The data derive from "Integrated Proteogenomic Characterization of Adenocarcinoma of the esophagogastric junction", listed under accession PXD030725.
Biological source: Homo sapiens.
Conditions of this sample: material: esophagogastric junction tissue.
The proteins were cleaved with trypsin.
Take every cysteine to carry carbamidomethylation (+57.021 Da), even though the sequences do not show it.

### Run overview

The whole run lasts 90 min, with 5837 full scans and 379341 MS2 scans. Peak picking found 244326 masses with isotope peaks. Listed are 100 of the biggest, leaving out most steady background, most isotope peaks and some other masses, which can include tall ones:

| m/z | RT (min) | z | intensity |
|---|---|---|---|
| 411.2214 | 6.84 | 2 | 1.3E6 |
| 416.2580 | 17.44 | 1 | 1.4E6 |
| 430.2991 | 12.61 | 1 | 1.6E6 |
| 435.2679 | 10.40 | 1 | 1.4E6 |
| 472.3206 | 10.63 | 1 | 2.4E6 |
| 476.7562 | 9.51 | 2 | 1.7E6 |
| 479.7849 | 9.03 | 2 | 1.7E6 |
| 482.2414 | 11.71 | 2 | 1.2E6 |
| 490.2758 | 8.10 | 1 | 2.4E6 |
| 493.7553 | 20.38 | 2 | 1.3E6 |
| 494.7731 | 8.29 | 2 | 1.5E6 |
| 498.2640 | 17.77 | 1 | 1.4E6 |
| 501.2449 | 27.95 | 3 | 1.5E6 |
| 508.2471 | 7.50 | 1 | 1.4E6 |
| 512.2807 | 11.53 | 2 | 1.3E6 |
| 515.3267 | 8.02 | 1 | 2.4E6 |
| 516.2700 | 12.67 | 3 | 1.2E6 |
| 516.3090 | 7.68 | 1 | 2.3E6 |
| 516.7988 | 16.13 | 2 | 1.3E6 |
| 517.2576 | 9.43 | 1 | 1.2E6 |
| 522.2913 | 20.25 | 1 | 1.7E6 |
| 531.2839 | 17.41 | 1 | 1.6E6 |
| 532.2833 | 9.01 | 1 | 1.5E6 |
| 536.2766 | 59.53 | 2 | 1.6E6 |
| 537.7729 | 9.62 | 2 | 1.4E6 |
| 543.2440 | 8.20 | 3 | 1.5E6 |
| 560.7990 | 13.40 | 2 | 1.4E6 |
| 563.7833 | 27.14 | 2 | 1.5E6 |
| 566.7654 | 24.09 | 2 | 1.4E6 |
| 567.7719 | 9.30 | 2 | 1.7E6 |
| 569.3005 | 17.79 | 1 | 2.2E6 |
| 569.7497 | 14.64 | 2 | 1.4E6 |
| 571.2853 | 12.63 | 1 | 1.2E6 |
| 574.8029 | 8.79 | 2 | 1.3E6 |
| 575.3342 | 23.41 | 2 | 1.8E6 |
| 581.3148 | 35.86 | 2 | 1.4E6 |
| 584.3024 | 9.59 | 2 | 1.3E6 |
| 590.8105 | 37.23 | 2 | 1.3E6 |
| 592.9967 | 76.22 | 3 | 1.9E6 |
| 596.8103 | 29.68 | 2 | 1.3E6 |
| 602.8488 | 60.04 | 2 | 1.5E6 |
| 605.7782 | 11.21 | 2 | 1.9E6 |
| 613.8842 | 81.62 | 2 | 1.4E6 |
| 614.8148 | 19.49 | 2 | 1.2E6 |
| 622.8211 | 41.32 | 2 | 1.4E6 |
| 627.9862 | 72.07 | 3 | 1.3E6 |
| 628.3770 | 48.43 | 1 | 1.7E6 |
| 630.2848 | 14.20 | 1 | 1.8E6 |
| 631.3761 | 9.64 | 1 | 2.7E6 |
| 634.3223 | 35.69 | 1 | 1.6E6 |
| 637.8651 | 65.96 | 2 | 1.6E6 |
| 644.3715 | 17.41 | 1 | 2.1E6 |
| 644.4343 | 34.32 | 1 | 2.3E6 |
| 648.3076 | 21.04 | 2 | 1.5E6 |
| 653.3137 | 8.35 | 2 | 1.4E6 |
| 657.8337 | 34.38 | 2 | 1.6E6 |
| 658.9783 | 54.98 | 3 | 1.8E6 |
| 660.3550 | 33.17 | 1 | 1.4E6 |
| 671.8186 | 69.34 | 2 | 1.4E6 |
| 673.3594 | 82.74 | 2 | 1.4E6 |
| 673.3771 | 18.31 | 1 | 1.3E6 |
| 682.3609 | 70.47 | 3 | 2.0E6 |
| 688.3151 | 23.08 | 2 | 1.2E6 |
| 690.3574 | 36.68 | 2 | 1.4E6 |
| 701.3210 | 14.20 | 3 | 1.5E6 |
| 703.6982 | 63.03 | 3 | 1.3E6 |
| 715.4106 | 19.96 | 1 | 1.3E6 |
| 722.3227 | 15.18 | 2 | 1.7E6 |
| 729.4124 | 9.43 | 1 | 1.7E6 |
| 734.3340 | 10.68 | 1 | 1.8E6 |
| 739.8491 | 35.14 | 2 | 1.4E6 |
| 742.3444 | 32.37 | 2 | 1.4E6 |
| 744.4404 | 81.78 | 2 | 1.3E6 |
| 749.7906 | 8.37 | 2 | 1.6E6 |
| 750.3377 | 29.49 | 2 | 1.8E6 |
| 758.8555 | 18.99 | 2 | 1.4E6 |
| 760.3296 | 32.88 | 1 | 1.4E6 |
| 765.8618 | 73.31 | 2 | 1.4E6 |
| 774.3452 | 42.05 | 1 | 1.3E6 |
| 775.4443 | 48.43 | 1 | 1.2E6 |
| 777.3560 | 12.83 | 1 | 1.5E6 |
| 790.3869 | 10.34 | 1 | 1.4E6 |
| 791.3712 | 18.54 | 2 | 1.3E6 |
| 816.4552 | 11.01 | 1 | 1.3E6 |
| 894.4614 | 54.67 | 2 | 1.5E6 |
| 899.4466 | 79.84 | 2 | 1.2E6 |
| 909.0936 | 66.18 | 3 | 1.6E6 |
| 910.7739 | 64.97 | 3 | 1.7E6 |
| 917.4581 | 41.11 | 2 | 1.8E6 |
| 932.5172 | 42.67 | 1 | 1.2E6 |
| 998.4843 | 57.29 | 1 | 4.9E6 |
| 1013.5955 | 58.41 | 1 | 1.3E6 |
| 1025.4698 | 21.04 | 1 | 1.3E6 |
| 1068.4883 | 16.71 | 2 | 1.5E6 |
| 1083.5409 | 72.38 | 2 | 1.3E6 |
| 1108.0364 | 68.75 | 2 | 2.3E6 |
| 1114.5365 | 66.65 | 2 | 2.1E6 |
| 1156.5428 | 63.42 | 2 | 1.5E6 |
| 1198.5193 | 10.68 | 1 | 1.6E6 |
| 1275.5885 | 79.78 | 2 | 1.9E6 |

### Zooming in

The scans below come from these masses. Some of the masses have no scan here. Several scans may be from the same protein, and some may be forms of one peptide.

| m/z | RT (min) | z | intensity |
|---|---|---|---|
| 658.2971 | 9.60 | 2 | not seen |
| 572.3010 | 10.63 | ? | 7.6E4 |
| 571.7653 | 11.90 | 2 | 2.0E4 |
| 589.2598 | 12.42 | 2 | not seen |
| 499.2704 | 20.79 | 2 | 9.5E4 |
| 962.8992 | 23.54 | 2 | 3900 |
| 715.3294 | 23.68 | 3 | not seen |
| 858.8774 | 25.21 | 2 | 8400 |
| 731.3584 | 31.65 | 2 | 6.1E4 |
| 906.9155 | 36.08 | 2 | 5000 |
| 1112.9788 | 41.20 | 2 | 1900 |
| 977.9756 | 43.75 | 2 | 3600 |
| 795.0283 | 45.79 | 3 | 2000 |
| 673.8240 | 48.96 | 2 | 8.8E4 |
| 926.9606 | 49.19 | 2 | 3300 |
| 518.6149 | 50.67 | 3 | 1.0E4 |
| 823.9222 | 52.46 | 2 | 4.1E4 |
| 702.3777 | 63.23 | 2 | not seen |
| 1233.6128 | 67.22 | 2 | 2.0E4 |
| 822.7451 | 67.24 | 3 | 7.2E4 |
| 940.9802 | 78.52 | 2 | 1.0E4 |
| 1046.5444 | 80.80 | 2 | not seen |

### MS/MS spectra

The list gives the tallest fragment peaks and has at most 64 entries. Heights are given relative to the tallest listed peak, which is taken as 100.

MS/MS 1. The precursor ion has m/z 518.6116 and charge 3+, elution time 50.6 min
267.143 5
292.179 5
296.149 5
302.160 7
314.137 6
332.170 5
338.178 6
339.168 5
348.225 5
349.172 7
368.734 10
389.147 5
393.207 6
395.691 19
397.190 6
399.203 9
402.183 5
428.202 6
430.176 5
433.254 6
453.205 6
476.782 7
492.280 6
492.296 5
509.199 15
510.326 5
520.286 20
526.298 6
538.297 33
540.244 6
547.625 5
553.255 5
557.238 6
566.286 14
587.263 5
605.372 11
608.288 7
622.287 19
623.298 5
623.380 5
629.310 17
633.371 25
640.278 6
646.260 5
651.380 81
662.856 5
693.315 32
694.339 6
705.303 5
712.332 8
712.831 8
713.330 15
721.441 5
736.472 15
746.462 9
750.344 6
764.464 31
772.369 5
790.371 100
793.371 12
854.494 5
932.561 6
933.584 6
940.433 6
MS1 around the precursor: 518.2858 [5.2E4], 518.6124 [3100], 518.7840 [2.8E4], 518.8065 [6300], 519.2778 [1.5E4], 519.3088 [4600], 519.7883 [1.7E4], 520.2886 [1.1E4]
Best hit: LLSHSLLPALCDSK (confidence 0.99)
From: DNA repair nuclease/redox regulator APEX1 (APEX1, P27695)
Assigned peaks:
y3 349.172
internal-LCD 389.147
y7++ 395.691
b4-H2O 433.254
y4 509.199
b5-H2O 520.286
b5 538.297
internal-PALCD 557.238
y5 622.287
b6-H2O 633.371
b6 651.380
y6 693.315
a7 736.472
b7-H2O 746.462
b7 764.464
y7-H2O 772.369
y7 790.371
b9 932.561

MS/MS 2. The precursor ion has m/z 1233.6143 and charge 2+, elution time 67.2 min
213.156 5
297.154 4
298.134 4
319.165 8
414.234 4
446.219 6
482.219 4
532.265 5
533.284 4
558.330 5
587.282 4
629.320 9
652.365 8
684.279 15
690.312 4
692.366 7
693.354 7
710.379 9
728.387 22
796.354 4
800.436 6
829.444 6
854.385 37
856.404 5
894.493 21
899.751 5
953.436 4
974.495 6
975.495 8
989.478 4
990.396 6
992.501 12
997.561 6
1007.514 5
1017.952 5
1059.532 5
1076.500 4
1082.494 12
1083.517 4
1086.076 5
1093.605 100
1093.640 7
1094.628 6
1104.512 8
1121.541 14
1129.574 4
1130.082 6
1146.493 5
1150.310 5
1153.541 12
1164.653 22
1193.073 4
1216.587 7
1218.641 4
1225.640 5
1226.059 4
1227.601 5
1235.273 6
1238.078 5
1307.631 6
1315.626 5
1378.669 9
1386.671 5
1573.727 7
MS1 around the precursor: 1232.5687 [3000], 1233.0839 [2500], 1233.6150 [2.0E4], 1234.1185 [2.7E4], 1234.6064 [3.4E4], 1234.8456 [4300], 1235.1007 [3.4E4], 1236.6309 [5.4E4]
Best hit: LPAELQELPGLSHQYWSAPSDK (confidence 0.90)
From: DNA repair nuclease/redox regulator APEX1 (APEX1, P27695)
Assigned peaks:
y4 446.219
b6 652.365
b8 894.493
y8 953.436
b17++ 975.495
b19++ 1059.532

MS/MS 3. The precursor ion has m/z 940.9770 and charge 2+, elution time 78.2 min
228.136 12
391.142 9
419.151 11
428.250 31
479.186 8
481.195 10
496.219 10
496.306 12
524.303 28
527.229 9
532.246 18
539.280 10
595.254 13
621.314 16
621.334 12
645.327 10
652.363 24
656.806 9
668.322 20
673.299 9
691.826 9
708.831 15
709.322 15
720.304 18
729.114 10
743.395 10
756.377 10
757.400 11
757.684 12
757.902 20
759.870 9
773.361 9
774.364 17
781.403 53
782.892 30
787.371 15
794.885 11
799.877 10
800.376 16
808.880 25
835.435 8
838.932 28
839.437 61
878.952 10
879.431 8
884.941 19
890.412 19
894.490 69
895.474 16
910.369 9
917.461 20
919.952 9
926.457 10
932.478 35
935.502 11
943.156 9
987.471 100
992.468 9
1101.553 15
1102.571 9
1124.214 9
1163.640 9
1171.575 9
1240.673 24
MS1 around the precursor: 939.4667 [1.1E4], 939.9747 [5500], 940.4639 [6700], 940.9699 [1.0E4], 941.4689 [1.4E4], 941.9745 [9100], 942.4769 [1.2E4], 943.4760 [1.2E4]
Best hit: LPAELQELPGLSHQYW (confidence 0.99)
From: DNA repair nuclease/redox regulator APEX1 (APEX1, P27695)
Assigned peaks:
y3-NH3 479.186
y3 496.219
b5 524.303
internal-PAELQ 539.280
b6 652.363
internal-PAELQE 668.322
y5 720.304
b14++ 757.400
b14++ isotope 757.902
b7 781.403
b15++ 838.932
y7 890.412
b8 894.490
y8 987.471

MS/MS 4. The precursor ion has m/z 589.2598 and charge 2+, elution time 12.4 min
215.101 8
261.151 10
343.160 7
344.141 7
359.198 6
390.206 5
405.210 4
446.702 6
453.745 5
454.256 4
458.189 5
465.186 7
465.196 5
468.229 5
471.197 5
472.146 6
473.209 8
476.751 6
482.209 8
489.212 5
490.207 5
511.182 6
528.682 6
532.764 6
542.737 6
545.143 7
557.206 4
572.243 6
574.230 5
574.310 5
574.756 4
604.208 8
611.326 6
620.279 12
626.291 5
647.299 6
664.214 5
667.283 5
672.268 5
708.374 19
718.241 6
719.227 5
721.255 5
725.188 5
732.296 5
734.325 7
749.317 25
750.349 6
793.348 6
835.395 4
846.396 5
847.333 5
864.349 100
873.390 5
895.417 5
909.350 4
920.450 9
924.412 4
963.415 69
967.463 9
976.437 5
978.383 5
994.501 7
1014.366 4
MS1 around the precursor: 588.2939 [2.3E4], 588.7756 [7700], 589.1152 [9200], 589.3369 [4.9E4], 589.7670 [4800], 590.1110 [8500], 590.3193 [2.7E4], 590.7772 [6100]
Best hit: DVVDENNMNK (confidence 0.99)
From: Neurofibromin (NF1, P21359)
Assigned peaks:
b2 215.101
y2 261.151
internal-VDE 344.141
internal-VDEN 458.189
y8-H2O++ 473.209
y8++ 482.209
y4-NH3 489.212
y5 620.279
b6 672.268
y6-NH3 732.296
y6 749.317
y7-NH3 847.333
y7 864.349
y8 963.415
b9-NH3 1014.366

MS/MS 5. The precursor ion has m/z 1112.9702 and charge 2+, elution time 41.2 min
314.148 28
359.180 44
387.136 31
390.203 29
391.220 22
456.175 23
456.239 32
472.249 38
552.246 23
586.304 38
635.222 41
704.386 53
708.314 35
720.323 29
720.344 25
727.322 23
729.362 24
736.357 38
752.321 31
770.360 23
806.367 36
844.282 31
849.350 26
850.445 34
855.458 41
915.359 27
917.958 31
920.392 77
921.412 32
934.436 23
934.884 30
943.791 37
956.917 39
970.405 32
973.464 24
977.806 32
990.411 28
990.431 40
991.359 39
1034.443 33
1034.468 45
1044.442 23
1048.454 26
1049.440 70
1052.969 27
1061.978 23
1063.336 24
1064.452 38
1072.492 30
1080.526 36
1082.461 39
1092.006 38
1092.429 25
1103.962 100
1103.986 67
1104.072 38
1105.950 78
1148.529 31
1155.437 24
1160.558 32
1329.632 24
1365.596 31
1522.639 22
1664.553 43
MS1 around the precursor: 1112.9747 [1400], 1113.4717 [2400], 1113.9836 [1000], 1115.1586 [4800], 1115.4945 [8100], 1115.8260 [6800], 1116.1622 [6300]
Best hit: MNLLNDCSEVEDESAQTGGR (confidence 0.80); else other (confidence 0.20)
From: Neurofibromin (NF1, P21359), if the peptide is right
Assigned peaks:
b3 359.180
y4 390.203
b5 586.304
y9 920.392
y18++ 990.431
y10 1049.440
precursor-H2O++ 1103.962
y11 1148.529

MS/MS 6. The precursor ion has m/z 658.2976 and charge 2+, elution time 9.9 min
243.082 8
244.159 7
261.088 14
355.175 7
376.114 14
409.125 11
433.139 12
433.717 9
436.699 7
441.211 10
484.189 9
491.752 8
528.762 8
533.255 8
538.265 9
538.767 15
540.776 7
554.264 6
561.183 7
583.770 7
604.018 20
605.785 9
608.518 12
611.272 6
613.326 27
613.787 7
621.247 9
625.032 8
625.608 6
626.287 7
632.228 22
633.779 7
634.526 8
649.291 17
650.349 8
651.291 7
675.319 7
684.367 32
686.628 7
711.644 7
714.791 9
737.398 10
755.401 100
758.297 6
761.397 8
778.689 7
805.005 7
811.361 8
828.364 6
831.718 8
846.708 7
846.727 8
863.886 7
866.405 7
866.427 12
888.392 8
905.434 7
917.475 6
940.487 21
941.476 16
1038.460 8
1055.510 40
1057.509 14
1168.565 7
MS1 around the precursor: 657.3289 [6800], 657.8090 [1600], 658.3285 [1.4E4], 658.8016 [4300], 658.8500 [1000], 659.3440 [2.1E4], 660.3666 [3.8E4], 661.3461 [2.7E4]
Best hit: MEDGQAAESLHK (confidence 0.99)
From: Neurofibromin (NF1, P21359)
Assigned peaks:
b2-H2O 243.082
b2 261.088
b3 376.114
b4 433.139
y8-NH3++ 433.717
y11-H2O++ 583.770
y5 613.326
b6 632.228
precursor-H2O++ 649.291
y6 684.367
y7-H2O 737.398
y7 755.401
y8-NH3 866.427
y9 940.487
y10 1055.510

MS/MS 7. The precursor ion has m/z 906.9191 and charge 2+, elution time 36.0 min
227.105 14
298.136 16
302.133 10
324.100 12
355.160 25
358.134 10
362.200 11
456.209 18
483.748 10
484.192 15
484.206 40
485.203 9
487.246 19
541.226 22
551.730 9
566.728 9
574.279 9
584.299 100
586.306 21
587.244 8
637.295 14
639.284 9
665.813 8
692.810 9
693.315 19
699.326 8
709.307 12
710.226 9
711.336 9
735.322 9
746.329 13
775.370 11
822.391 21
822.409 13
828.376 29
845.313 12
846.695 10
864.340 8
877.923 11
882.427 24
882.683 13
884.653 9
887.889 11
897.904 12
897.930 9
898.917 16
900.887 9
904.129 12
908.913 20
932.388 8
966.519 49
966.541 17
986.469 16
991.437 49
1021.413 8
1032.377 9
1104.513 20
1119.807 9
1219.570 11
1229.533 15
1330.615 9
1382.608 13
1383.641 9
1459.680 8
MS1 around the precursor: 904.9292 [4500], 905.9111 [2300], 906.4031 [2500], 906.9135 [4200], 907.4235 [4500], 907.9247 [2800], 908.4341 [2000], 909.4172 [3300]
Best hit: [Delta:H(2)C(2)]-EAAGEGPALYEDPPDQK (confidence 0.90)
From: DNA repair nuclease/redox regulator APEX1 (APEX1, P27695)
Assigned peaks:
b2 227.105
b3 298.136
b4 355.160
a5 456.209
b5 484.206
y4 487.246
b6 541.226
y5 584.299
y6 699.326
b8 709.307
b9 822.391
y7 828.376
precursor-H2O++ 897.904
y8 991.437
y9 1104.513
b12 1229.533

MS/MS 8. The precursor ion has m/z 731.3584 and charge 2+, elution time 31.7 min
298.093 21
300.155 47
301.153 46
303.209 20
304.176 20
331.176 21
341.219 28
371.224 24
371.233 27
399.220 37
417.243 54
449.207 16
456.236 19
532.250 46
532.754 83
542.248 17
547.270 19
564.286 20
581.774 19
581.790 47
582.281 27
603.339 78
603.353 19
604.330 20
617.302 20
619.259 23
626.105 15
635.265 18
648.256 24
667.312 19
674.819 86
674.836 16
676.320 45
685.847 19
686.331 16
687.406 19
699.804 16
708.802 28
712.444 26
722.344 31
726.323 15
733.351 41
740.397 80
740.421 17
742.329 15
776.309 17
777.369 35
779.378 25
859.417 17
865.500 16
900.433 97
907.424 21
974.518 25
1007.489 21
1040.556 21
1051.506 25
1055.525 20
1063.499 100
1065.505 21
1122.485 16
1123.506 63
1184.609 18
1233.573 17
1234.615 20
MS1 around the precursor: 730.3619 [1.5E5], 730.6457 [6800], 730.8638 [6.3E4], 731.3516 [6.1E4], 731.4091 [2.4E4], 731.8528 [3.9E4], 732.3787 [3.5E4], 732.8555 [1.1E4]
Best hit: IDAVYCHSVELR (confidence 0.99)
From: Neurofibromin (NF1, P21359)
Assigned peaks:
b3 300.155
b4 399.220
y3 417.243
y8++ 532.250
y9++ 581.790
y5 603.353
y10++ 617.302
y11++ 674.819
precursor-H2O++ 722.344
y6 740.397
y7 900.433
y8 1063.499

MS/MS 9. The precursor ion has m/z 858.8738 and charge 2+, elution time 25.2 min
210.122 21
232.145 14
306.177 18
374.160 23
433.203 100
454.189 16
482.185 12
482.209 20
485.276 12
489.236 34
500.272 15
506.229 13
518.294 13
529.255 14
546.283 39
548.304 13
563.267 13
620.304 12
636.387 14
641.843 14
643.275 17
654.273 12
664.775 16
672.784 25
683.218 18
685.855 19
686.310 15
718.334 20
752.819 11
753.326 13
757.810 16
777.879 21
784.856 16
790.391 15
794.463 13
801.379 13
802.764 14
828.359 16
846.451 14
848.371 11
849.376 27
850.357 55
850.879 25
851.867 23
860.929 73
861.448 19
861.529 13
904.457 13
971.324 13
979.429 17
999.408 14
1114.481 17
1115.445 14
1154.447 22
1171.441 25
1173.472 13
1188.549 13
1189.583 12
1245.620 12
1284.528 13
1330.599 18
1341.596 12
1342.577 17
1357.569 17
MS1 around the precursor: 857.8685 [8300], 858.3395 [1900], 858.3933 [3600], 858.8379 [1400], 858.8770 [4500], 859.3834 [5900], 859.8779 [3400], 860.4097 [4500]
Best hit: [Delta:H(2)C(2)]-VSYGIGDEEHDQEGR (confidence 0.40); else other (confidence 0.60)
From: DNA repair nuclease/redox regulator APEX1 (APEX1, P27695), if the peptide is right
Assigned peaks:
y2 232.145
b4 433.203
y4 489.236
a5 518.294
b5 546.283
b7 718.334
y13++ 752.819
y13++ isotope 753.326
precursor-NH3++ 850.357
y8 999.408
y10-NH3 1154.447
y10 1171.441
y11 1284.528

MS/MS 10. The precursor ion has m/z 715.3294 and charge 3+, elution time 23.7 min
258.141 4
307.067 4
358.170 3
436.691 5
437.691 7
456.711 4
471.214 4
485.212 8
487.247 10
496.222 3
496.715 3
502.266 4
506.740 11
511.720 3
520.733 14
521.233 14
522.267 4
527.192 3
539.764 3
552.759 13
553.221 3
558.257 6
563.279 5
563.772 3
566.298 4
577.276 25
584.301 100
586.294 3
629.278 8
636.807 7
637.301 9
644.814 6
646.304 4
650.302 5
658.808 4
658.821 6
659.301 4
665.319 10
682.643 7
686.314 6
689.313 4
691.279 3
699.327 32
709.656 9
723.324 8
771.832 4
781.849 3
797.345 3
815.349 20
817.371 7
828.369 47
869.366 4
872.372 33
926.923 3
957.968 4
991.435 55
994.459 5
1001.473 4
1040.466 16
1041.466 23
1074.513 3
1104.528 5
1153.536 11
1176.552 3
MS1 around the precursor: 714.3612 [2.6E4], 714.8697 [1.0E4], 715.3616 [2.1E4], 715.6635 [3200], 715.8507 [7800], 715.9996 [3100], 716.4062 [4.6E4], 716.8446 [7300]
Relative to scan 7, the neutral mass is about 331.14 Da heavier. Recurring here: that scan's y4, y5, y6, y7, y8 and y9. Moved by the same mass: scan 7's b2 to 558.257 (b5 here), b3 to 629.278 (b6 here), b4 to 686.314 (b7 here), b5 to 815.349 (b8 here), b6 to 872.372 (b9 here).
Best hit: NDKEAAGEGPALYEDPPDQK (confidence 0.99)
From: DNA repair nuclease/redox regulator APEX1 (APEX1, P27695)
Assigned peaks:
y2-NH3 258.141
b3 358.170
b9++ 436.691
b10++ 485.212
y4 487.247
y8++ 496.222
b11-H2O++ 511.720
b11++ 520.733
b11++ isotope 521.233
y9++ 552.759
b5 558.257
y5-H2O 566.298
b12++ 577.276
y5 584.301
b6 629.278
y11++ 636.807
b13-NH3++ 650.302
b13++ 658.808
y12++ 665.319
b7 686.314
internal-PALYED 689.313
y6 699.327
precursor-NH3+++ 709.656
b14++ 723.324
b15-H2O++ 771.832
b8-H2O 797.345
b8 815.349
y7 828.369
b9 872.372
y18++ 957.968
y8 991.435
b11 1040.466
y9 1104.528
b12 1153.536

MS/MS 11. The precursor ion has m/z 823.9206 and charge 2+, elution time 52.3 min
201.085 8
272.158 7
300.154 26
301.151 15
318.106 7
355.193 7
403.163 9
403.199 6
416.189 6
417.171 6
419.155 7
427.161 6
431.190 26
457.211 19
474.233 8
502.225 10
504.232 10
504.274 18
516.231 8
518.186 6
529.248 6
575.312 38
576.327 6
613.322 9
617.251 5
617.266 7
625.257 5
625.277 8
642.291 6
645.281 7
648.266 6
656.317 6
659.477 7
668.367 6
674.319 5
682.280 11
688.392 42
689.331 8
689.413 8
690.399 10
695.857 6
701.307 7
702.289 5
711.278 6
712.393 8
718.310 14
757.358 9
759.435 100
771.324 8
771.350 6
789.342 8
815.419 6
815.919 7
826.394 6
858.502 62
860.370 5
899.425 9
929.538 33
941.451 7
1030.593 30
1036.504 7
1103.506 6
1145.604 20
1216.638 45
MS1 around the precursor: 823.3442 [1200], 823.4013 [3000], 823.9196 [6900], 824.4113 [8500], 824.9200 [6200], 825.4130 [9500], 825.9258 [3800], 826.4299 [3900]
Best hit: AEVMADTAVALASGNVK (confidence 0.99)
From: Neurofibromin (NF1, P21359)
Assigned peaks:
b2 201.085
a3 272.158
b3 300.154
a4 403.199
internal-MADT 419.155
b4 431.190
a5 474.233
b5 502.225
y5 504.274
y6 575.312
b6 617.266
y7 688.392
b7 718.310
y8 759.435
b8-H2O 771.324
b8 789.342
precursor-NH3++ 815.419
precursor-NH3++ isotope 815.919
y9 858.502
y10 929.538
b10-H2O 941.451
y11 1030.593
y12 1145.604
y13 1216.638

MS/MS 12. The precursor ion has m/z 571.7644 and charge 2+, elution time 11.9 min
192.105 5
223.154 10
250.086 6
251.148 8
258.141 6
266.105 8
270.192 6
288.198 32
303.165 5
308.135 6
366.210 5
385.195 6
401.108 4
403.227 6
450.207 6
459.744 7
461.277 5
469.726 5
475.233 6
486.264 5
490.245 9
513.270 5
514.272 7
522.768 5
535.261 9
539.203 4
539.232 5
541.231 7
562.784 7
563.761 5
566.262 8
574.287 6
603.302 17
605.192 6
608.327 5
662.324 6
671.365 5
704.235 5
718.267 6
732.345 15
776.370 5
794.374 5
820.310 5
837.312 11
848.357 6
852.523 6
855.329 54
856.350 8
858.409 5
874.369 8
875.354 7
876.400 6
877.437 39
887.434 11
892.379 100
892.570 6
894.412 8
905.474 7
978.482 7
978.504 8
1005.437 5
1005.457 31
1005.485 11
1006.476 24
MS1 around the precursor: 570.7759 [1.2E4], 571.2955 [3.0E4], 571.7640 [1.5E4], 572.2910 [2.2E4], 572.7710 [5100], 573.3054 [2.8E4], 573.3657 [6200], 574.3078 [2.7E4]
Best hit: HLCEEADIR (confidence 0.99)
From: Neurofibromin (NF1, P21359)
Assigned peaks:
a2 223.154
b2 251.148
y2-H2O 270.192
y2 288.198
y3 403.227
y5 603.302
y6 732.345
b7-H2O 837.312
b7 855.329
y7-H2O 874.369
y7-NH3 875.354
y7 892.379
y8 1005.457

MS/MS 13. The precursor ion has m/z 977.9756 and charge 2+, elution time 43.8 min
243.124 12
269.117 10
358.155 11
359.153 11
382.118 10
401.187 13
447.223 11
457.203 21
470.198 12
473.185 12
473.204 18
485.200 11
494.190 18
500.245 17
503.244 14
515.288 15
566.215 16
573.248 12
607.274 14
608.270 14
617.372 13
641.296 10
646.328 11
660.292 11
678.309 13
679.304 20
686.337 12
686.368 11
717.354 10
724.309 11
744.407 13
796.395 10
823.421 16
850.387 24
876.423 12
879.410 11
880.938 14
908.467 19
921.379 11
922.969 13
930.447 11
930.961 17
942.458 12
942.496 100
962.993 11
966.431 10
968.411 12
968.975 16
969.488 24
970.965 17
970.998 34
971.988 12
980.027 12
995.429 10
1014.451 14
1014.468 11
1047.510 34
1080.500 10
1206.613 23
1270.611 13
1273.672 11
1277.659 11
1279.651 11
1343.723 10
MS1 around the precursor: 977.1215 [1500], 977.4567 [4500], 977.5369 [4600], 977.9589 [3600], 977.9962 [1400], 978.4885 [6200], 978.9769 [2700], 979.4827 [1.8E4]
Best hit: GSEGYLAATYPTVGQTSPR (confidence 0.90)
From: Neurofibromin (NF1, P21359)
Assigned peaks:
b5 494.190
b6 607.274
b7-H2O 660.292
b7 678.309
y7 744.407
b9 850.387
y9 942.496
precursor-H2O++ 968.975
b10-H2O 995.429
y11 1206.613
y12 1277.659

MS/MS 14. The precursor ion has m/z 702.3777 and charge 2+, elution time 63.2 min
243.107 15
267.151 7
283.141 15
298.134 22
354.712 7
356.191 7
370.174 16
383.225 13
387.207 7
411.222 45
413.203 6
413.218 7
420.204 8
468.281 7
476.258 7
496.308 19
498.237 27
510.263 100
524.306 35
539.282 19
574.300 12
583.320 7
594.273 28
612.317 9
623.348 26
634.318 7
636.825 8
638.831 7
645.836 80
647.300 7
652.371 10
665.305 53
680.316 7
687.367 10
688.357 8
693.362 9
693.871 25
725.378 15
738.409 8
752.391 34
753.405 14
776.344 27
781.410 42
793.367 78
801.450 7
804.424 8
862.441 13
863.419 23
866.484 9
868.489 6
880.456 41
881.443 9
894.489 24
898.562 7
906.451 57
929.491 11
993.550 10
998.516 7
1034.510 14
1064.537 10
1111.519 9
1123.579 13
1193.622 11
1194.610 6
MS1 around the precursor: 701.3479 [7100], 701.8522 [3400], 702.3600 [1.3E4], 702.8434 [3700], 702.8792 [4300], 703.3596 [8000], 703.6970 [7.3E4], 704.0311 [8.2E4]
Against scan 3, the neutral mass is about 477.20 Da lighter. The peaks in common include scan 3's b5, b6, b7 and b8. Shifted by that mass: scan 3's y5 to 243.107 (y2 here), y7 to 413.218 (y4 here), y8 to 510.263 (y5 here).
Best hit: LPAELQELPGLSH (confidence 0.99)
From: DNA repair nuclease/redox regulator APEX1 (APEX1, P27695)
Assigned peaks:
y2 243.107
y3 356.191
a4 383.225
b4 411.222
y4 413.218
a5 496.308
y5 510.263
b5 524.306
internal-PAELQ 539.282
y6 623.348
y12-H2O++ 636.825
y12++ 645.836
b6 652.371
precursor-H2O++ 693.362
precursor-NH3++ 693.871
y7 752.391
b7 781.410
y8-H2O 862.441
y8-NH3 863.419
y8 880.456
b8 894.489
y9 993.550
y11 1193.622

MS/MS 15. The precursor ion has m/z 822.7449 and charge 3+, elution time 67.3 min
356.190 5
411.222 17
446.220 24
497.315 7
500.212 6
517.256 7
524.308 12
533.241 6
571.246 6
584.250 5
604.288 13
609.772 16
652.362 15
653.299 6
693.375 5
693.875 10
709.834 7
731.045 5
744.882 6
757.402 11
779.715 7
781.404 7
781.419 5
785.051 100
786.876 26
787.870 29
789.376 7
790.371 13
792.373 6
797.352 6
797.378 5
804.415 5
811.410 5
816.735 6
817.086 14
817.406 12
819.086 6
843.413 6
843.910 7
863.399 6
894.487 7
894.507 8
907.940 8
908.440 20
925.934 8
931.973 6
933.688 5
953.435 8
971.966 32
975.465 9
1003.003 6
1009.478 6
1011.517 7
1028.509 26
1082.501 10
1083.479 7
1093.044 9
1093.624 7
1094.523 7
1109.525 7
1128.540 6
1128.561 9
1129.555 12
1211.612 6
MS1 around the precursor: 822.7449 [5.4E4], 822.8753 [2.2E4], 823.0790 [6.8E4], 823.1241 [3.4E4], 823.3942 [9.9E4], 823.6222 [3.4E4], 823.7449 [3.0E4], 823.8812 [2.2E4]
The same neutral mass as scan 2, at another charge and at about the same time. Recurring here: that scan's b6, b8, y4 and y8.
Best hit: LPAELQELPGLSHQYWSAPSDK (confidence 0.99)
From: DNA repair nuclease/redox regulator APEX1 (APEX1, P27695)
Assigned peaks:
b4 411.222
y4 446.220
y5 517.256
b5 524.308
y6 604.288
y10++ 609.772
b6 652.362
y11++ 653.299
b13++ 693.375
y12++ 709.834
b14++ 757.402
b7 781.404
y21+++ 785.051
y14++ 786.876
y7 790.371
precursor-H2O+++ 816.735
precursor-NH3+++ 817.086
y15++ 843.413
y15++ isotope 843.910
b8 894.487
y16++ 907.940
b16++ 931.973
y8 953.435
y17++ 971.966
y18++ 1028.509
y19++ 1093.044
b20-NH3++ 1094.523
y20++ 1128.540

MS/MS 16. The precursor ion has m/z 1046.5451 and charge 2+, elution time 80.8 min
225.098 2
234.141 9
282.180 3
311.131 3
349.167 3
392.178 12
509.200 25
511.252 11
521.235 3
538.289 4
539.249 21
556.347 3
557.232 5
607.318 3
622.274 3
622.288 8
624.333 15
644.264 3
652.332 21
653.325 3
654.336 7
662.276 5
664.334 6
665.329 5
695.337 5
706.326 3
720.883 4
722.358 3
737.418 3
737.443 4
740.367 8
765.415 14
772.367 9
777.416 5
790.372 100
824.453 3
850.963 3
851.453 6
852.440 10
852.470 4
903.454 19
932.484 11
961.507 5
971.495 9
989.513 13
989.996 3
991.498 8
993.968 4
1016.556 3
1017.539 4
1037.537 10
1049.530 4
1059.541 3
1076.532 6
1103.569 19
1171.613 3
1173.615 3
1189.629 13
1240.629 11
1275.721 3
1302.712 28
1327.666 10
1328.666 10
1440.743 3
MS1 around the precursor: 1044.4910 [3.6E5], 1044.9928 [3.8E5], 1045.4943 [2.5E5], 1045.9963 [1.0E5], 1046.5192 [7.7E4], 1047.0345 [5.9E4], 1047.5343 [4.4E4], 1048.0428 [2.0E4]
Against scan 1, this peptide measures about 538.26 Da heavier. Shared peaks include that scan's y3, y4, y5 and y7. Moved by the same mass: that scan's b6 to 1189.629 (b10 here), b7 to 1302.712 (b11 here).
Best hit: LDYFLLSHSLLPALCDSK (confidence 0.99)
From: DNA repair nuclease/redox regulator APEX1 (APEX1, P27695)
Assigned peaks:
internal-SH 225.098
y2 234.141
internal-LPA 282.180
y3 349.167
b3 392.178
y4 509.200
a4 511.252
b4-H2O 521.235
b4 539.249
internal-PALCD 557.232
y5 622.288
a5 624.333
internal-PALCDS 644.264
b5 652.332
y12++ 664.334
y13++ 720.883
a6 737.418
b6 765.415
y7-H2O 772.367
y14++ 777.416
y7 790.372
a7 824.453
y15++ 850.963
b7 852.440
y8 903.454
y16++ 932.484
a8 961.507
b8-H2O 971.495
b8 989.513
y17++ 989.996
y9 1016.556
precursor-H2O++ 1037.537
b9 1076.532
y10 1103.569
b10-H2O 1171.613
b10 1189.629
y11 1240.629
b11 1302.712
y12 1327.666
y12 isotope 1328.666
y13 1440.743

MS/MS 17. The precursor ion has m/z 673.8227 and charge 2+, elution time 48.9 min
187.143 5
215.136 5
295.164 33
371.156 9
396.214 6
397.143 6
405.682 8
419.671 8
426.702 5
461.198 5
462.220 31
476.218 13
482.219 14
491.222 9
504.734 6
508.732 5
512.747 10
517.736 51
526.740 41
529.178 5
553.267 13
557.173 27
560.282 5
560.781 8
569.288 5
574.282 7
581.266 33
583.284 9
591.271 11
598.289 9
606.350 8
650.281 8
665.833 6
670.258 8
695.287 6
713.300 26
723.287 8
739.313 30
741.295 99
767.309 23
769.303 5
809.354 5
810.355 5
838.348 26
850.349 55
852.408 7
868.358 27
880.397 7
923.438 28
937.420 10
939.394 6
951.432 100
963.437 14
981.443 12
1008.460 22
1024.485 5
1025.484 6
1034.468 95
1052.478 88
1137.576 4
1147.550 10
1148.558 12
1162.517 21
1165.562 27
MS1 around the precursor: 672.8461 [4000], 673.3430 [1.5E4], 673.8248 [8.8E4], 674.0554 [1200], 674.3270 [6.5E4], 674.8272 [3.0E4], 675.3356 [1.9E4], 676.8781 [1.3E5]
Best hit: ALGSDHCPITLY (confidence 0.99)
From: DNA repair nuclease/redox regulator APEX1 (APEX1, P27695)
Assigned peaks:
internal-IT-CO 187.143
internal-IT 215.136
y2 295.164
b7++ 371.156
y3 396.214
internal-GSDH 397.143
b9++ 476.218
b10-H2O++ 517.736
b10++ 526.740
a6 553.267
b11-H2O++ 574.282
b6 581.266
b11++ 583.284
y5 606.350
a7 713.300
b7-H2O 723.287
b7 741.295
a8 810.355
b8 838.348
a9 923.438
b9 951.432
a10 1024.485
a10 isotope 1025.484
b10-H2O 1034.468
b10 1052.478
b11-H2O 1147.550
b11-H2O isotope 1148.558
y10 1162.517
b11 1165.562

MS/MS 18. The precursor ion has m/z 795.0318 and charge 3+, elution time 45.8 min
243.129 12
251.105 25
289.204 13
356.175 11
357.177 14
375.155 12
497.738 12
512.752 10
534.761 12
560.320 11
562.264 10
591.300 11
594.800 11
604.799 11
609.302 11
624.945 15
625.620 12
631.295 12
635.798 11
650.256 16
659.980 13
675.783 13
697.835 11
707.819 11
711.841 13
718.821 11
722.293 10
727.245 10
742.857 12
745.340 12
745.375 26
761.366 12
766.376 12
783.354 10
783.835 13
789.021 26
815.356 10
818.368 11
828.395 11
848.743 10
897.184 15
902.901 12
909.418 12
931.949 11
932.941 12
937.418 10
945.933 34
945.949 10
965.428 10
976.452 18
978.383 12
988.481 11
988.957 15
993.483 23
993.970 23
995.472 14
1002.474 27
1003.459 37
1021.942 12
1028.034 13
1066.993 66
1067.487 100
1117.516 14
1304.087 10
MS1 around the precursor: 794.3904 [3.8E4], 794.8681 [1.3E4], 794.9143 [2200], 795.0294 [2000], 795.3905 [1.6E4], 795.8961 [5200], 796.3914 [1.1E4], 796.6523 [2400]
Best hit: NLLDNHTEGSSEHLGQASIETM (confidence 0.85); else other (confidence 0.15)
From: Neurofibromin (NF1, P21359)
Assigned peaks:
y2 251.105
b9++ 497.738
y10-H2O++ 534.761
precursor-H2O+++ 789.021
y8-H2O 818.368
b18-NH3++ 937.418
b18++ 945.933
b9-H2O 976.452
b19-H2O++ 993.483
b19-NH3++ 993.970
b19++ 1002.474
y19++ 1021.942
b20++ 1066.993
b20++ isotope 1067.487
b21++ 1117.516

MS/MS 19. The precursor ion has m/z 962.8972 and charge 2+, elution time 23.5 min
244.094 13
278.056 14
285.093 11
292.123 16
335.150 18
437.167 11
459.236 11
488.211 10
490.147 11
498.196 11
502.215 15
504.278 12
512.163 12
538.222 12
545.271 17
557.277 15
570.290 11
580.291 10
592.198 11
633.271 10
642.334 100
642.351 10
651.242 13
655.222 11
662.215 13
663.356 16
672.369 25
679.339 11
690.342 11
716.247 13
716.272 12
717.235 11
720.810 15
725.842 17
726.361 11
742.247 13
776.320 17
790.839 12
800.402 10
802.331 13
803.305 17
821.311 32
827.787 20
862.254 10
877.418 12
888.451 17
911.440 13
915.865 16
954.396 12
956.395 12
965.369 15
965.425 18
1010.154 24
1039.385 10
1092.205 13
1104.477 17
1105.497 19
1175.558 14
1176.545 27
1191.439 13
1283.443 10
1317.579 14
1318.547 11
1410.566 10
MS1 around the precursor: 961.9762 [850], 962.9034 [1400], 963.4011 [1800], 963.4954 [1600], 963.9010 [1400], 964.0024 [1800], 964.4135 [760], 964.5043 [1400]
Best hit: GNSSMDSAAGCSGTPPICR (confidence 0.90)
From: Neurofibromin (NF1, P21359)
Assigned peaks:
y2 335.150
y4 545.271
b6 592.198
y5 642.334
b7-NH3 662.215
y6-NH3 726.361
y7 800.402
b9-H2O 803.305
b9 821.311
precursor-NH3++ 954.396
y10 1104.477
b14 1283.443

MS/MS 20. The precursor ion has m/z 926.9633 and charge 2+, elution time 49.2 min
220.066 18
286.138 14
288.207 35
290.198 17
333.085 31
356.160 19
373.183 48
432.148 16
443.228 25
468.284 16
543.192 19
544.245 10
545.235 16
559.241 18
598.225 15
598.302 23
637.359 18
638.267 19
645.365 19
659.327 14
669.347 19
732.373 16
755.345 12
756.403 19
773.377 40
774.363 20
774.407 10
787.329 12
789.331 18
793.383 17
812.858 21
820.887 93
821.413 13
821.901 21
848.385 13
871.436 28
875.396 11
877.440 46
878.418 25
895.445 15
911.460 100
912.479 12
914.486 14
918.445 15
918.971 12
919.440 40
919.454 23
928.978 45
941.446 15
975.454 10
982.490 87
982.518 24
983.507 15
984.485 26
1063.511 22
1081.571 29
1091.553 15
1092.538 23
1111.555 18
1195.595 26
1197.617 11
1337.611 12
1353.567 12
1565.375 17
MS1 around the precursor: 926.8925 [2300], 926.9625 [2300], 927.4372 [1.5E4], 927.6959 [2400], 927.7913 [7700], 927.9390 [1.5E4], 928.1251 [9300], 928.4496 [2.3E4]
Best hit: VLCGDLNVAHEEIDLR (confidence 0.99)
From: DNA repair nuclease/redox regulator APEX1 (APEX1, P27695)
Assigned peaks:
internal-GDL 286.138
y2 288.207
internal-CGD 333.085
b5 545.235
y10++ 598.302
y5 645.365
y13-NH3++ 732.373
b7-NH3 755.345
y6-H2O 756.403
b14-H2O++ 774.363
y6 774.407
y14++ 820.887
b8 871.436
y15++ 877.440
y7 911.460
precursor-NH3++ 918.445
y8 982.490
y9 1081.571
y10 1195.595
b12 1337.611

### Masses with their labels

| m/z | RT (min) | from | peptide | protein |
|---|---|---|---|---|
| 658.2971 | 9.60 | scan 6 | MEDGQAAESLHK | NF1 |
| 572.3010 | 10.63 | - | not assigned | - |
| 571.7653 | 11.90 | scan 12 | HLCEEADIR | NF1 |
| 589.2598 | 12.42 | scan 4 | DVVDENNMNK | NF1 |
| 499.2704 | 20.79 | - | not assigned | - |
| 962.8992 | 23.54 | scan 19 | GNSSMDSAAGCSGTPPICR | NF1 |
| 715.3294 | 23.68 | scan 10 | NDKEAAGEGPALYEDPPDQK | APEX1 |
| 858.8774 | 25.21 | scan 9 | [Delta:H(2)C(2)]-VSYGIGDEEHDQEGR (only a guess) | APEX1, if the peptide is right |
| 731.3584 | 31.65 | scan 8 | IDAVYCHSVELR | NF1 |
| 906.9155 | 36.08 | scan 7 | [Delta:H(2)C(2)]-EAAGEGPALYEDPPDQK | APEX1 |
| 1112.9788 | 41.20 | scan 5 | MNLLNDCSEVEDESAQTGGR (uncertain) | NF1, if the peptide is right |
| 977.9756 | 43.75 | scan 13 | GSEGYLAATYPTVGQTSPR | NF1 |
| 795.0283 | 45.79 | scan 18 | NLLDNHTEGSSEHLGQASIETM | NF1 |
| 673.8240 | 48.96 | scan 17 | ALGSDHCPITLY | APEX1 |
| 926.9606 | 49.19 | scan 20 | VLCGDLNVAHEEIDLR | APEX1 |
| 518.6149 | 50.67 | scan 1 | LLSHSLLPALCDSK | APEX1 |
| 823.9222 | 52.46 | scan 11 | AEVMADTAVALASGNVK | NF1 |
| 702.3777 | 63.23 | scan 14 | LPAELQELPGLSH | APEX1 |
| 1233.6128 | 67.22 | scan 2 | LPAELQELPGLSHQYWSAPSDK | APEX1 |
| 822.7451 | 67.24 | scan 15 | LPAELQELPGLSHQYWSAPSDK | APEX1 |
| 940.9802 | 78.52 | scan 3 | LPAELQELPGLSHQYW | APEX1 |
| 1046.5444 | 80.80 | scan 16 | LDYFLLSHSLLPALCDSK | APEX1 |

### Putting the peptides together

- Scans 1, 2, 3, 7, 10, 14, 15, 16, 17 and 20: 9 peptides of DNA repair nuclease/redox regulator APEX1 (APEX1, P27695). These scans cover residues 33-52, 104-125, 206-221, 282-299 and 304-315 of its 318 residues. Scan 9 may belong here too.
- Scans 4, 6, 8, 11, 12, 13, 18 and 19: 8 peptides of Neurofibromin (NF1, P21359). These scans cover residues 287-296, 429-440, 663-681, 712-720, 799-810, 970-991, 2028-2044 and 2499-2517 of its 2839 residues. Scan 5 may belong here too.